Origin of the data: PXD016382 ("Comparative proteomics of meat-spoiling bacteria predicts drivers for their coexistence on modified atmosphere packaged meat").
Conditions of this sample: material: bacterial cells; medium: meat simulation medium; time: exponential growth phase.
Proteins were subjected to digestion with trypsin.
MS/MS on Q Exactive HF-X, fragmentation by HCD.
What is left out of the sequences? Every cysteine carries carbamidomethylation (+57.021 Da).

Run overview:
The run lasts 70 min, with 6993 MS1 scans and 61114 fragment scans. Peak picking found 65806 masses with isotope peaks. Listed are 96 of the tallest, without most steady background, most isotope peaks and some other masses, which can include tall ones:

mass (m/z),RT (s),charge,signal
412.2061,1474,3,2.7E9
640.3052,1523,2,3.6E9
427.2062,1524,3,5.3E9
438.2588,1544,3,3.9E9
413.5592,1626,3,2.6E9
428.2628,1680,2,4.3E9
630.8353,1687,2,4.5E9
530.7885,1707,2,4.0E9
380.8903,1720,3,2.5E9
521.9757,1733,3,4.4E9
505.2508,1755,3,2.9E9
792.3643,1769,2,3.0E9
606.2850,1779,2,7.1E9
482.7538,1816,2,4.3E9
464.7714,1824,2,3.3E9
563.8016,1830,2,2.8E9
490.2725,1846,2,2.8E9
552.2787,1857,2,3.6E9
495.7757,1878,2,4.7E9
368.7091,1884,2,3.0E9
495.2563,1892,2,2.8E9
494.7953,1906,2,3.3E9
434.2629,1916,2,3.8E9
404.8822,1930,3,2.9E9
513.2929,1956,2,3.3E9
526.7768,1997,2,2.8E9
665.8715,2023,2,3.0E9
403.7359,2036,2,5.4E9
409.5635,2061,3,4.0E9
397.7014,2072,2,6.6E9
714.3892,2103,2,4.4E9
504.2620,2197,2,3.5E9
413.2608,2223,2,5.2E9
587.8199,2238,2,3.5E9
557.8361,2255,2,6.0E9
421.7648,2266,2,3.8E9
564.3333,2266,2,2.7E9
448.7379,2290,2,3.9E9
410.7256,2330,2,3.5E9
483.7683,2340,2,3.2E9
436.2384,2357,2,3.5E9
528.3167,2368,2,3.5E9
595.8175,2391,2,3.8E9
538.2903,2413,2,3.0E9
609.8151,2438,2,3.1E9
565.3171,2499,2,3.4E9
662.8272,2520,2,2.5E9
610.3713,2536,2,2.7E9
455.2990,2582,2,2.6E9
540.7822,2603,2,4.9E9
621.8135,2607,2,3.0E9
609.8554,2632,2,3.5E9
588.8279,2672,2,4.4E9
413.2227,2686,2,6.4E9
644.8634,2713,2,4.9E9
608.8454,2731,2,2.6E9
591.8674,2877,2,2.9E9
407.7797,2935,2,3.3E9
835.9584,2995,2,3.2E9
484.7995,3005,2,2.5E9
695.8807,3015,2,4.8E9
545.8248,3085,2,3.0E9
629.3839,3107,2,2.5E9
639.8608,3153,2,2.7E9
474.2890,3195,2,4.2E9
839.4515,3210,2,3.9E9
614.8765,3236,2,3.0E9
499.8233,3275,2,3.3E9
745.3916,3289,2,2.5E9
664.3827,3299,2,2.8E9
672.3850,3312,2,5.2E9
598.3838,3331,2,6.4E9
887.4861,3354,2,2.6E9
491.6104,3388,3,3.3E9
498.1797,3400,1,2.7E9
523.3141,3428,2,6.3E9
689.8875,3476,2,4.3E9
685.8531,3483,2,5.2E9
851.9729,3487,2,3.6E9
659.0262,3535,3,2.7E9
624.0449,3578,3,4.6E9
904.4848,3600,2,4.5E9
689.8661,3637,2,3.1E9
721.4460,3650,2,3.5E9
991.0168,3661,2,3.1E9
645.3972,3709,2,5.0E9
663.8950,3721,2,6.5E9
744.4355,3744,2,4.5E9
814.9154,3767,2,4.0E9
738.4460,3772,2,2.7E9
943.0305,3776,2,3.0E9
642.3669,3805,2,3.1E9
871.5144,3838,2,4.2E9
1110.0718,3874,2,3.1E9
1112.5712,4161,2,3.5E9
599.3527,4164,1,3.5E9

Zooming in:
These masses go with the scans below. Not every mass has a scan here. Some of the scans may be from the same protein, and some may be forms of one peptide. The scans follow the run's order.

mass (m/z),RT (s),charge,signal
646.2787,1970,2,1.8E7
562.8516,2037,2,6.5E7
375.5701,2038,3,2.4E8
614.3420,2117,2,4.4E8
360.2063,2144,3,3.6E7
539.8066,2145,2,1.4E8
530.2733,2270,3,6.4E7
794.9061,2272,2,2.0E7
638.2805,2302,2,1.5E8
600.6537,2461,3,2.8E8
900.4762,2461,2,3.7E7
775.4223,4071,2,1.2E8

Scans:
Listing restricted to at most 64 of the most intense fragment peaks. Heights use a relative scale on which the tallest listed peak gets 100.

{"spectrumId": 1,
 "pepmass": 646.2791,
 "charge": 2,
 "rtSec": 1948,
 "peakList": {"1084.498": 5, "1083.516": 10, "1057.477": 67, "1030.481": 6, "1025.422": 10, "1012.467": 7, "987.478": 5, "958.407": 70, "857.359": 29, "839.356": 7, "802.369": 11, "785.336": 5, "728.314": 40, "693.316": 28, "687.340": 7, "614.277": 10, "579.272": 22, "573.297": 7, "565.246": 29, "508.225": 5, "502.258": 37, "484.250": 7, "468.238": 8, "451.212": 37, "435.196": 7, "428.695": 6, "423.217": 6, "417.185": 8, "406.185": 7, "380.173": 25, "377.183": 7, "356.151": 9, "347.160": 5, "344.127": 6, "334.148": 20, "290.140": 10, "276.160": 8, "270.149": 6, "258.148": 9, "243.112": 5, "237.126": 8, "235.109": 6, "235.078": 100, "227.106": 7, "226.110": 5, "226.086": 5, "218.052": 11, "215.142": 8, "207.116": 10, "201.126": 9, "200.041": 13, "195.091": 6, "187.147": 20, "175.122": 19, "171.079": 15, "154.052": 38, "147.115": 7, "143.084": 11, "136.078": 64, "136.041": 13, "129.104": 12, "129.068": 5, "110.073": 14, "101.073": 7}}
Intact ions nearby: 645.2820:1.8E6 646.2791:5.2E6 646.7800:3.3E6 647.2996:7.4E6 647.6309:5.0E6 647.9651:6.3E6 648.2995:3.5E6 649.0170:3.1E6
Suggested sequence: SM[+15.9949]VTEYGMSDR, probability 99%
Protein: ATP-dependent zinc metalloprotease FtsH (ftsH, A0A4R9CGJ7)
Fragment ions:
| m/z | ion |
|---|---|
| 175.122 | y1 |
| 377.183 | y3 |
| 508.225 | y4 |
| 565.246 | y5 |
| 728.314 | y6 |
| 857.359 | y7 |
| 958.407 | y8 |
| 1057.477 | y9 |
| 235.078 | b2 |
| 334.148 | b3 |
| 435.196 | b4 |
| 356.151 | y6-NH3++ |
| 171.079 | b2-CH4SO |
| 270.149 | b3-CH4SO |
| 417.185 | b4-H2O |
| 614.277 | precursor-CH4SO++ |
| 201.126 | VT internal |
| 136.078 | imm(Y) |

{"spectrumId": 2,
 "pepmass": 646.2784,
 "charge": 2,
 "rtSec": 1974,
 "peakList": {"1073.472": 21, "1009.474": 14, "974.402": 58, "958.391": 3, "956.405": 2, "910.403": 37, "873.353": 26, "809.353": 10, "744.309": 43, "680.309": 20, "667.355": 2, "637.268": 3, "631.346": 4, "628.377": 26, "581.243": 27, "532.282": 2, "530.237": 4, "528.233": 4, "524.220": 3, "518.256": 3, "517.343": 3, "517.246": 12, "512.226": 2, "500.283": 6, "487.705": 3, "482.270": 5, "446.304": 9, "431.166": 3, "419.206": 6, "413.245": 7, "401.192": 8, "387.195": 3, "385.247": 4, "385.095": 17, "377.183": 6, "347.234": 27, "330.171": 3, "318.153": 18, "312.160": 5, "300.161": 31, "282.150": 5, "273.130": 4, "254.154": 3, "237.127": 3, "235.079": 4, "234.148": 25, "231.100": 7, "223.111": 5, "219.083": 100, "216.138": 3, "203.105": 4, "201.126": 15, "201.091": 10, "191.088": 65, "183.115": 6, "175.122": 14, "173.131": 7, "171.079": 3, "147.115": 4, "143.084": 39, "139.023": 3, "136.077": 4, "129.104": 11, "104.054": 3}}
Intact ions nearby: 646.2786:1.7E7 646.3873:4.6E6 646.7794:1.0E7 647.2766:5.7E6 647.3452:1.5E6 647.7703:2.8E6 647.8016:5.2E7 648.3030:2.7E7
Suggested sequence: SMVTEYGM[+15.9949]SDR, probability 99%
Protein: ATP-dependent zinc metalloprotease FtsH (ftsH, A0A4R9CGJ7)
Fragment ions:
| m/z | ion |
|---|---|
| 175.122 | y1 |
| 377.183 | y3 |
| 524.220 | y4 |
| 581.243 | y5 |
| 744.309 | y6 |
| 873.353 | y7 |
| 974.402 | y8 |
| 487.705 | y8++ |
| 1073.472 | y9 |
| 219.083 | b2 |
| 318.153 | b3 |
| 419.206 | b4 |
| 517.246 | y5-CH4SO |
| 680.309 | y6-CH4SO |
| 809.353 | y7-CH4SO |
| 910.403 | y8-CH4SO |
| 1009.474 | y9-CH4SO |
| 528.233 | y9-H2O++ |
| 401.192 | b4-H2O |
| 530.237 | b5-H2O |
| 191.088 | a2 |
| 637.268 | precursor-H2O++ |
| 173.131 | VT-CO internal |
| 183.115 | VT-H2O internal |
| 201.126 | VT internal |
| 203.105 | TE-CO internal |
| 231.100 | TE internal |
| 235.079 | M[+15.9949]S internal |
| 312.160 | VTE-H2O internal |
| 330.171 | VTE internal |
| 104.054 | imm(M) |
| 136.077 | imm(Y) |

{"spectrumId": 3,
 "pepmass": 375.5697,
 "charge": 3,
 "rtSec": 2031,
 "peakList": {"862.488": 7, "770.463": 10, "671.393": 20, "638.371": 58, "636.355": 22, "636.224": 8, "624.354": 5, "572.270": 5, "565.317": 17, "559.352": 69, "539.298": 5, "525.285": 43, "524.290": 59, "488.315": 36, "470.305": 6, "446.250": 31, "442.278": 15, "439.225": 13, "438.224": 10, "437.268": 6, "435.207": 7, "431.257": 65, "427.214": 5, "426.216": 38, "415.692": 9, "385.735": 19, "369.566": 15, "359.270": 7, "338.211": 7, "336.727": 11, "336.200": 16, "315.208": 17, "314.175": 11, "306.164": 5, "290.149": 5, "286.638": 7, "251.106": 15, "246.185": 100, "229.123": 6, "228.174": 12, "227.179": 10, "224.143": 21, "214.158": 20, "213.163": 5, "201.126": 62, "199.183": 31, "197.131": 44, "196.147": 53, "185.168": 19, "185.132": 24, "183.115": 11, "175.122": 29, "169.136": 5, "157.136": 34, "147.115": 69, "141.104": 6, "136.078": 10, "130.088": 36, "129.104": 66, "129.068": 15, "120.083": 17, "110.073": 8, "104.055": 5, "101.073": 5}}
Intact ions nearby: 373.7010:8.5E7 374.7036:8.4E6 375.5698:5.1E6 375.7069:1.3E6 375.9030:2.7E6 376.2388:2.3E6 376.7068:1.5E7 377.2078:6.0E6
Suggested sequence: QILVGRPDVK, probability 99%
Protein: ATP-dependent zinc metalloprotease FtsH (ftsH, A0A4R9CGJ7)
Fragment ions:
| m/z | ion |
|---|---|
| 147.115 | y1 |
| 246.185 | y2 |
| 671.393 | y6 |
| 336.200 | y6++ |
| 770.463 | y7 |
| 385.735 | y7++ |
| 442.278 | y8++ |
| 129.104 | y1-H2O |
| 130.088 | y1-NH3 |
| 228.174 | y2-H2O |
| 224.143 | b2-H2O |
| 338.211 | b3-NH3 |
| 862.488 | b8-NH3 |
| 431.257 | b8-H2O++ |
| 101.073 | a1 |
| 214.158 | a2 |
| 369.566 | precursor-H2O+++ |
| 426.216 | GRPD internal |

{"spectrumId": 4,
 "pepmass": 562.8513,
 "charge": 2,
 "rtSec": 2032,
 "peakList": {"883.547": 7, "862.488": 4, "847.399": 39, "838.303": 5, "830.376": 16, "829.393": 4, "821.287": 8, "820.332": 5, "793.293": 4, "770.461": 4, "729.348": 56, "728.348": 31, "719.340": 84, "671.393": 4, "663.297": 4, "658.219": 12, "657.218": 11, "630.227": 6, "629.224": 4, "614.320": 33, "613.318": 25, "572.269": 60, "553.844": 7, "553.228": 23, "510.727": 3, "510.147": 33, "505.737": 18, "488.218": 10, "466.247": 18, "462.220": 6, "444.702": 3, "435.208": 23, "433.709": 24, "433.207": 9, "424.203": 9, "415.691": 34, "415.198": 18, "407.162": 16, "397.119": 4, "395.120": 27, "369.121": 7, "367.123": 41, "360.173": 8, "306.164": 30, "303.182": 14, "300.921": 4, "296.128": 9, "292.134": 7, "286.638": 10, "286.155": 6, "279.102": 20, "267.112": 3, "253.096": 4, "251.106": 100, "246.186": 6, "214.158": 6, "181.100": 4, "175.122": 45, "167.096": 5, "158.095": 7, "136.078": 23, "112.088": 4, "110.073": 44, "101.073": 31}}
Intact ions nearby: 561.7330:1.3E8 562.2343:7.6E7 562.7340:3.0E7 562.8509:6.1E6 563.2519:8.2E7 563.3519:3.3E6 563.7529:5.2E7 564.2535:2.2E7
The same neutral mass as scan 3, in a different charge state and at about the same time. Shared peaks include that scan's y2, y6 and y7.
Suggested sequence: QILVGRPDVK, probability 85%
Protein: ATP-dependent zinc metalloprotease FtsH (ftsH, A0A4R9CGJ7)
Fragment ions:
| m/z | ion |
|---|---|
| 246.186 | y2 |
| 671.393 | y6 |
| 770.461 | y7 |
| 883.547 | y8 |
| 862.488 | b8-NH3 |
| 101.073 | a1 |
| 214.158 | a2 |
| 553.844 | precursor-H2O++ |
| 112.088 | imm(R-NH3) |

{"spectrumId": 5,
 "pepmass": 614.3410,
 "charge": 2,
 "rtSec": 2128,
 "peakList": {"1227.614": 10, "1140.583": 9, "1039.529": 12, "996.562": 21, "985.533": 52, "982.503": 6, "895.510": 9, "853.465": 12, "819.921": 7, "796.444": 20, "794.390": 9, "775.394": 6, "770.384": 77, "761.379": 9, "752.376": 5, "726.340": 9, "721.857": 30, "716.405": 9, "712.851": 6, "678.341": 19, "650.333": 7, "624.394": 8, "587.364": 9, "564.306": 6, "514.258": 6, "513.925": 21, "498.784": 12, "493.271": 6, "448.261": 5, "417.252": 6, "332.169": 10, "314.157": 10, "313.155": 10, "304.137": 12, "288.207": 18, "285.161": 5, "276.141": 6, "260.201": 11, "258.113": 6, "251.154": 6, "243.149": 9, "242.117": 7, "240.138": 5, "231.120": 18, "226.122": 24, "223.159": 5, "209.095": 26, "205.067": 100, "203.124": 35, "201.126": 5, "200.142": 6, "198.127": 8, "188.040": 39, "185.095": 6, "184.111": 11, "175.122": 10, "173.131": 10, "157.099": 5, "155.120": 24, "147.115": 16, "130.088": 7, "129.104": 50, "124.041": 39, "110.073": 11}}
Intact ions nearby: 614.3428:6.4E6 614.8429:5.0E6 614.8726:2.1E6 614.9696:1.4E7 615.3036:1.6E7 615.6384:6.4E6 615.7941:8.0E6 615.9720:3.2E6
Suggested sequence: VMTVGDHQLVK with an M+1 precursor, probability 90%
Protein: Glyceraldehyde-3-phosphate dehydrogenase (gap, A0A2R7ZY66)
Fragment ions:
| m/z | ion |
|---|---|
| 147.115 | y1 |
| 624.394 | y5 |
| 796.444 | y7 |
| 895.510 | y8 |
| 448.261 | y8++ |
| 996.562 | y9 |
| 498.784 | y9++ |
| 564.306 | y10++ |
| 231.120 | b2 |
| 332.169 | b3 |
| 129.104 | y1-H2O |
| 130.088 | y1-NH3 |
| 314.157 | b3-H2O |
| 203.124 | a2 |
| 110.073 | imm(H) |
Likely co-fragmented peptide: GM[+15.9949]VPSGASTGEHEAVELR, 3+, precursor 614.97. Ions: y1 175.122, b2 205.067, y2 288.207, b3 304.137, y3 417.252, y5 587.364, y6 716.405, y7 853.465, y9 1039.529, y10 1140.583, y11 1227.614

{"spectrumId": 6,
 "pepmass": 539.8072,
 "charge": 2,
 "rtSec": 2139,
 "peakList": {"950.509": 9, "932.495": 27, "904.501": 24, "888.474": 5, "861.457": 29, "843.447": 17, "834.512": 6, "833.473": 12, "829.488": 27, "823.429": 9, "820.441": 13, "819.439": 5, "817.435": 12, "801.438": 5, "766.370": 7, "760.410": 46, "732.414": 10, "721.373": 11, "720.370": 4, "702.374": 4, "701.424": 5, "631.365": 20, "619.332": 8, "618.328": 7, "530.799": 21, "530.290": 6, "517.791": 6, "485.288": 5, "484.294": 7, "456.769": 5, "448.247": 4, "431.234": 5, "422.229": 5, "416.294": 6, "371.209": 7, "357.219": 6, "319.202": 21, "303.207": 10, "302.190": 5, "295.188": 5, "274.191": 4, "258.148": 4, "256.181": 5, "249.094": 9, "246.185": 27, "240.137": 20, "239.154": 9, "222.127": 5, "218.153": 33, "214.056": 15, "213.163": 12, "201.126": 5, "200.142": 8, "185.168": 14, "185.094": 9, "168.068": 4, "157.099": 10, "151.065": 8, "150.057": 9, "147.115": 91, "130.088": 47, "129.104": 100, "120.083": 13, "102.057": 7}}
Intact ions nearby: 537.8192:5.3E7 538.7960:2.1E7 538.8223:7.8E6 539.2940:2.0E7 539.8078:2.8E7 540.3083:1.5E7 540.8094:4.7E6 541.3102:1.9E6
Suggested sequence: VRDLFETAK, probability 99%
Protein: ATP-dependent zinc metalloprotease FtsH (ftsH, A0A4R9CGJ7)
Fragment ions:
| m/z | ion |
|---|---|
| 147.115 | y1 |
| 218.153 | y2 |
| 319.202 | y3 |
| 448.247 | y4 |
| 823.429 | y7 |
| 256.181 | b2 |
| 371.209 | b3 |
| 484.294 | b4 |
| 631.365 | b5 |
| 760.410 | b6 |
| 861.457 | b7 |
| 431.234 | b7++ |
| 932.495 | b8 |
| 129.104 | y1-H2O |
| 130.088 | y1-NH3 |
| 200.142 | y2-H2O |
| 201.126 | y2-NH3 |
| 239.154 | b2-NH3 |
| 843.447 | b7-H2O |
| 422.229 | b7-H2O++ |
| 732.414 | a6 |
| 904.501 | a8 |
| 530.799 | precursor-H2O++ |
| 102.057 | imm(E) |
| 120.083 | imm(F) |

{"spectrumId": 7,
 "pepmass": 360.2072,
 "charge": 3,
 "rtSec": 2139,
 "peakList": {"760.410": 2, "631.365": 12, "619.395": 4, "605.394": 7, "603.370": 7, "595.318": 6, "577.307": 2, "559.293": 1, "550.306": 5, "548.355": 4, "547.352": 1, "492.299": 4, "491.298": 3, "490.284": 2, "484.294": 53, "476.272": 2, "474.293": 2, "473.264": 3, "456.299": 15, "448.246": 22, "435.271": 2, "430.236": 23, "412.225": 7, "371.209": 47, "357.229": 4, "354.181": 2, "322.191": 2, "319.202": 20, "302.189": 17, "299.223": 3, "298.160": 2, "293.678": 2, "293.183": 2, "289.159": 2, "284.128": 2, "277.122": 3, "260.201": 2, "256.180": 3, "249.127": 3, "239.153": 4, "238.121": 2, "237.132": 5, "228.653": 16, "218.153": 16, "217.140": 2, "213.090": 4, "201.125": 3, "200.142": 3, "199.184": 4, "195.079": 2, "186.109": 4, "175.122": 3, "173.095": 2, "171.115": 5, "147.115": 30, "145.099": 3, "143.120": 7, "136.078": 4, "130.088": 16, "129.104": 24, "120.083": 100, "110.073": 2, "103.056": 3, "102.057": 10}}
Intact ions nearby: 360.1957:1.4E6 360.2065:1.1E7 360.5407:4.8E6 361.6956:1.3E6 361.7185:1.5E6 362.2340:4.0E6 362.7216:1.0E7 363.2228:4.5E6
The same neutral mass as scan 6, at another charge and at about the same time. Shared peaks include scan 6's b3, b4, b5, b6, y1, y2, y3 and y4.
Suggested sequence: VRDLFETAK, probability 99%
Protein: ATP-dependent zinc metalloprotease FtsH (ftsH, A0A4R9CGJ7)
Fragment ions:
| m/z | ion |
|---|---|
| 147.115 | y1 |
| 218.153 | y2 |
| 319.202 | y3 |
| 448.246 | y4 |
| 595.318 | y5 |
| 298.160 | y5++ |
| 256.180 | b2 |
| 371.209 | b3 |
| 186.109 | b3++ |
| 484.294 | b4 |
| 631.365 | b5 |
| 760.410 | b6 |
| 129.104 | y1-H2O |
| 130.088 | y1-NH3 |
| 200.142 | y2-H2O |
| 201.125 | y2-NH3 |
| 430.236 | y4-H2O |
| 577.307 | y5-H2O |
| 289.159 | y5-H2O++ |
| 239.153 | b2-NH3 |
| 354.181 | b3-NH3 |
| 456.299 | a4 |
| 603.370 | a5 |
| 145.099 | TA-CO internal |
| 173.095 | TA internal |
| 249.127 | FE-CO internal |
| 277.122 | FE internal |
| 102.057 | imm(E) |
| 120.083 | imm(F) |

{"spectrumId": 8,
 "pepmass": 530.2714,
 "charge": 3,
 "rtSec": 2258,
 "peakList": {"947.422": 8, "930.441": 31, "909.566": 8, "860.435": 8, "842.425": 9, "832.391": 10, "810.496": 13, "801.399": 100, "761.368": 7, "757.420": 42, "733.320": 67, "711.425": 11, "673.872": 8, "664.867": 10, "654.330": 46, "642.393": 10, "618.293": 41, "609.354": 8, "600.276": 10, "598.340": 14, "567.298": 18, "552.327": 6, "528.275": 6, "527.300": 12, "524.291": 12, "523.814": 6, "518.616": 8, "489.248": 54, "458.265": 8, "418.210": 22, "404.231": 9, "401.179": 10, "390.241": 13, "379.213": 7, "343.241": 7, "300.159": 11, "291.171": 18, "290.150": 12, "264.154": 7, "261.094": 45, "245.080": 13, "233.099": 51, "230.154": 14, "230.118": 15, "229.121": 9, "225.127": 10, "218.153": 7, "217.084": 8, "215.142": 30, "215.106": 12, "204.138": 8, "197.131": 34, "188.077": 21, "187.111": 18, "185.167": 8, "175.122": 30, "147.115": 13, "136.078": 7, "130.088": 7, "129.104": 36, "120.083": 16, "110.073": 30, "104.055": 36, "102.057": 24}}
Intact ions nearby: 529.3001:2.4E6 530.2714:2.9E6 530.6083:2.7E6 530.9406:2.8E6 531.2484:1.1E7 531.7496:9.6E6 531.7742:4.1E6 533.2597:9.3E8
Suggested sequence: TKIDALDVDEAQDR, probability 99%
Protein: ATP-dependent zinc metalloprotease FtsH (ftsH, A0A4R9CGJ7)
Fragment ions:
| m/z | ion |
|---|---|
| 175.122 | y1 |
| 290.150 | y2 |
| 418.210 | y3 |
| 489.248 | y4 |
| 618.293 | y5 |
| 733.320 | y6 |
| 832.391 | y7 |
| 947.422 | y8 |
| 230.154 | b2 |
| 343.241 | b3 |
| 458.265 | b4 |
| 642.393 | b6 |
| 757.420 | b7 |
| 379.213 | b7++ |
| 401.179 | y3-NH3 |
| 600.276 | y5-H2O |
| 300.159 | IDA internal |
| 102.057 | imm(E) |
Likely co-fragmented peptide: MEFSYQTR, 2+, precursor 531.25. Ions: b2 261.094, y3 404.231, y4 567.298, y5 654.330, y6 801.399, y7 930.441

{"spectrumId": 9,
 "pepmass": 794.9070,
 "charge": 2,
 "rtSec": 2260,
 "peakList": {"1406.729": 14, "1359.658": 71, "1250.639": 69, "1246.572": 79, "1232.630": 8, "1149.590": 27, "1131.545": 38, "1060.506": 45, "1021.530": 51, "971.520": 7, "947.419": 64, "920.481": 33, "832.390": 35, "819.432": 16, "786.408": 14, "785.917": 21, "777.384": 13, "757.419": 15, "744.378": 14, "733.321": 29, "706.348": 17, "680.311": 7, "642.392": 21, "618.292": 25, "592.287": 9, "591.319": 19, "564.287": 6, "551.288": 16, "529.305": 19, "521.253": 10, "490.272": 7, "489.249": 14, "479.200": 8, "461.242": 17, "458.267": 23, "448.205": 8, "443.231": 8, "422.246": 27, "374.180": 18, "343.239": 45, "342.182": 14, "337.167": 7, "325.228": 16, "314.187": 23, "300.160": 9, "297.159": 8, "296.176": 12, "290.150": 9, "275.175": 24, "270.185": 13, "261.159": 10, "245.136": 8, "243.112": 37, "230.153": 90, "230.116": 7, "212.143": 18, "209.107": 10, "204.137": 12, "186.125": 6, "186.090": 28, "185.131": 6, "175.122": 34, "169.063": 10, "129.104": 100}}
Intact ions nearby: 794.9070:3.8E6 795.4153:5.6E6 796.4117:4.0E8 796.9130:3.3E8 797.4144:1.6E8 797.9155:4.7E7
Same neutral mass as scan 8, at another charge and at about the same time. Shared peaks include scan 8's b7, y1, y2, y4, y5, y6, y7 and y8.
Suggested sequence: TKIDALDVDEAQDR, probability 99%
Protein: ATP-dependent zinc metalloprotease FtsH (ftsH, A0A4R9CGJ7)
Fragment ions:
| m/z | ion |
|---|---|
| 175.122 | y1 |
| 290.150 | y2 |
| 489.249 | y4 |
| 618.292 | y5 |
| 733.321 | y6 |
| 832.390 | y7 |
| 947.419 | y8 |
| 1060.506 | y9 |
| 1131.545 | y10 |
| 1246.572 | y11 |
| 1359.658 | y12 |
| 744.378 | y13++ |
| 230.153 | b2 |
| 343.239 | b3 |
| 458.267 | b4 |
| 529.305 | b5 |
| 642.392 | b6 |
| 757.419 | b7 |
| 971.520 | b9 |
| 212.143 | b2-H2O |
| 325.228 | b3-H2O |
| 185.131 | AL internal |
| 300.160 | IDA internal |

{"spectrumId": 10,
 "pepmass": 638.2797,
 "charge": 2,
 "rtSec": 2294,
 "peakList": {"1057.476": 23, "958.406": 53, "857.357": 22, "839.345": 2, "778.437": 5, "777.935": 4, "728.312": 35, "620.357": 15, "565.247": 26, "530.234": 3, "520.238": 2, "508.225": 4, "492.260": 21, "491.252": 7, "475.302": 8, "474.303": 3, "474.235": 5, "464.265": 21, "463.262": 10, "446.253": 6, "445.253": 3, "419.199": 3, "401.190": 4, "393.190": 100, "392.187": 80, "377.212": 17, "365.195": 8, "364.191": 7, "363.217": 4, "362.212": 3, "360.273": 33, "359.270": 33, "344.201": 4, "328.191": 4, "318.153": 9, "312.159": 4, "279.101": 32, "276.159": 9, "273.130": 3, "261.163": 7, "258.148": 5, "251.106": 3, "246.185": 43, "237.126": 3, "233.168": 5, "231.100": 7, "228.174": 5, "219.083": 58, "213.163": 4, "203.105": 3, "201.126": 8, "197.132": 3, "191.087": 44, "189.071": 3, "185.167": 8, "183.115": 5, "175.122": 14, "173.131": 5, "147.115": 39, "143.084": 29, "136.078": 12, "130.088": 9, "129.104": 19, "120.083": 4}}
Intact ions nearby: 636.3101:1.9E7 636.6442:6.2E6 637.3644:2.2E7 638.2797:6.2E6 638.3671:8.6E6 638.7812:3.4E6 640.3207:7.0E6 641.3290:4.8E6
Against scan 2, the neutral mass is about 16.00 Da lighter. The peaks in common include scan 2's b2, b3, b4 and y1. Shifted by that mass: scan 2's y4 to 508.225, y5 to 565.247, y6 to 728.312, y7 to 857.357, y8 to 958.406.
Suggested sequence: SMVTEYGMSDR, probability 99%
Protein: ATP-dependent zinc metalloprotease FtsH (ftsH, A0A4R9CGJ7)
Fragment ions:
| m/z | ion |
|---|---|
| 175.122 | y1 |
| 508.225 | y4 |
| 565.247 | y5 |
| 728.312 | y6 |
| 857.357 | y7 |
| 958.406 | y8 |
| 1057.476 | y9 |
| 219.083 | b2 |
| 318.153 | b3 |
| 419.199 | b4 |
| 839.345 | y7-H2O |
| 520.238 | y9-H2O++ |
| 401.190 | b4-H2O |
| 530.234 | b5-H2O |
| 191.087 | a2 |
| 136.078 | imm(Y) |

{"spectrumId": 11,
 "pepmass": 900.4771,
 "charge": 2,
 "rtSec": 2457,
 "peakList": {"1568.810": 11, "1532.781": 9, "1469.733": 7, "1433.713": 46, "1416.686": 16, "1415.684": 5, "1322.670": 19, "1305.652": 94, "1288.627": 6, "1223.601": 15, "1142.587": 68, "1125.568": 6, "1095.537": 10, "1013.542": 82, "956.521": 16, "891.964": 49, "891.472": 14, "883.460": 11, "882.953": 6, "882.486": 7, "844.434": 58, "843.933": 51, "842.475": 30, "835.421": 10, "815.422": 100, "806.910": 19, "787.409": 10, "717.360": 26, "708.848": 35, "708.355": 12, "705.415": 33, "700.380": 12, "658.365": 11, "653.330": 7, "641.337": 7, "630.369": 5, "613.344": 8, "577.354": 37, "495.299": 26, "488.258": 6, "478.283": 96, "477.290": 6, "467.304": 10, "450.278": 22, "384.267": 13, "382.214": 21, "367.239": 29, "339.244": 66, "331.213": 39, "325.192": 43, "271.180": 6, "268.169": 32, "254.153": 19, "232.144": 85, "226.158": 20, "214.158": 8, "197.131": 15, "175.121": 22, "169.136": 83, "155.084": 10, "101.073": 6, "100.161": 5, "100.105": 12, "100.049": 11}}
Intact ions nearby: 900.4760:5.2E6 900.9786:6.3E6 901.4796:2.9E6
Suggested sequence: LGPVQYEGNHQVFVGR, probability 99%
Protein: ATP-dependent zinc metalloprotease FtsH (ftsH, A0A4R9CGJ7)
Fragment ions:
| m/z | ion |
|---|---|
| 175.121 | y1 |
| 232.144 | y2 |
| 331.213 | y3 |
| 478.283 | y4 |
| 577.354 | y5 |
| 705.415 | y6 |
| 842.475 | y7 |
| 956.521 | y8 |
| 1013.542 | y9 |
| 1142.587 | y10 |
| 1305.652 | y11 |
| 653.330 | y11++ |
| 1433.713 | y12 |
| 717.360 | y12++ |
| 1532.781 | y13 |
| 815.422 | y14++ |
| 843.933 | y15++ |
| 268.169 | b3 |
| 367.239 | b4 |
| 495.299 | b5 |
| 658.365 | b6 |
| 787.409 | b7 |
| 844.434 | b8 |
| 1095.537 | b10 |
| 1223.601 | b11 |
| 1322.670 | b12 |
| 1469.733 | b13 |
| 1568.810 | b14 |
| 1125.568 | y10-NH3 |
| 1288.627 | y11-NH3 |
| 1416.686 | y12-NH3 |
| 708.355 | y12-H2O++ |
| 708.848 | y12-NH3++ |
| 806.910 | y14-NH3++ |
| 835.421 | y15-NH3++ |
| 477.290 | b5-H2O |
| 641.337 | b6-NH3 |
| 339.244 | a4 |
| 467.304 | a5 |
| 630.369 | a6 |
| 891.472 | precursor-H2O++ |
| 891.964 | precursor-NH3++ |
| 155.084 | GP internal |
| 169.136 | PV-CO internal |
| 197.131 | PV internal |
| 254.153 | GPV internal |
| 325.192 | PVQ internal |
| 382.214 | GPVQ internal |
| 488.258 | PVQY internal |
| 101.073 | imm(Q) |

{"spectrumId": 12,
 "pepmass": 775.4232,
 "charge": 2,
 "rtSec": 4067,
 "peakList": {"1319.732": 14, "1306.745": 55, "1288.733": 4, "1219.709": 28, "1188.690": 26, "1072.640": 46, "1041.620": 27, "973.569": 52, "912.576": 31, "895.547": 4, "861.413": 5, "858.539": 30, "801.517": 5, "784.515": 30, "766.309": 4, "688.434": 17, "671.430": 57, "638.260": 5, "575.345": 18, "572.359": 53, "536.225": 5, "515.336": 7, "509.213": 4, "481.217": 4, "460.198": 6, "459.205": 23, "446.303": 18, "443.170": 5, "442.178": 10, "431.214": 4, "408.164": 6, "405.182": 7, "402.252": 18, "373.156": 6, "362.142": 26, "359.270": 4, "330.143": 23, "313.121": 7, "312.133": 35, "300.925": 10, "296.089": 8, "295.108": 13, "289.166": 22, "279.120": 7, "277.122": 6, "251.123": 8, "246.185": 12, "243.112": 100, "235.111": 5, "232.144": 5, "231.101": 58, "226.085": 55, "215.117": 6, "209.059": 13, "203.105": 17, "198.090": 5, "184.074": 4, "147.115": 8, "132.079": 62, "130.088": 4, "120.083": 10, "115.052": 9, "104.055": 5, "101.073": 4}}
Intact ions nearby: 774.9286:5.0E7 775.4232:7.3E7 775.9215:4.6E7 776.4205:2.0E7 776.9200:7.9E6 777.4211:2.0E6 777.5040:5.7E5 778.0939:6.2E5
Suggested sequence: TEMFEQIVGLLGGR, probability 90%
Protein: ATP-dependent zinc metalloprotease FtsH (ftsH, A0A4R9CGJ7)
Fragment ions:
| m/z | ion |
|---|---|
| 232.144 | y2 |
| 289.166 | y3 |
| 402.252 | y4 |
| 515.336 | y5 |
| 572.359 | y6 |
| 671.430 | y7 |
| 784.515 | y8 |
| 912.576 | y9 |
| 1041.620 | y10 |
| 1188.690 | y11 |
| 1319.732 | y12 |
| 231.101 | b2 |
| 362.142 | b3 |
| 509.213 | b4 |
| 638.260 | b5 |
| 215.117 | y2-NH3 |
| 895.547 | y9-NH3 |
| 203.105 | a2 |
| 481.217 | a4 |
| 405.182 | FEQ internal |
| 408.164 | EMF internal |
| 536.225 | MFEQ internal |
| 101.073 | imm(Q) |
| 104.055 | imm(M) |
| 120.083 | imm(F) |

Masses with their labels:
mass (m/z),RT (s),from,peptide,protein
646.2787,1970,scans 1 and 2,SM[+15.9949]VTEYGMSDR,ftsH
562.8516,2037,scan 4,QILVGRPDVK,ftsH
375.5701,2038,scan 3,QILVGRPDVK,ftsH
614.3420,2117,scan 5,VMTVGDHQLVK with an M+1 precursor,gap
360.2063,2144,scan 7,VRDLFETAK,ftsH
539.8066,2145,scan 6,VRDLFETAK,ftsH
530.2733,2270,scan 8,TKIDALDVDEAQDR,ftsH
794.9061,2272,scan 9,TKIDALDVDEAQDR,ftsH
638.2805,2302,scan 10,SMVTEYGMSDR,ftsH
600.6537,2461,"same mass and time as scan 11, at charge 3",LGPVQYEGNHQVFVGR,ftsH
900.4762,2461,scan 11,LGPVQYEGNHQVFVGR,ftsH
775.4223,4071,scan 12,TEMFEQIVGLLGGR,ftsH

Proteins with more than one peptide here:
- Scans 1, 2, 3, 4, 6, 7, 8, 9, 10, 11 and 12: 6 peptides of ATP-dependent zinc metalloprotease FtsH (ftsH, A0A4R9CGJ7). These scans cover residues 270-278, 353-362, 415-428, 497-510 and 537-563 of its 724 residues.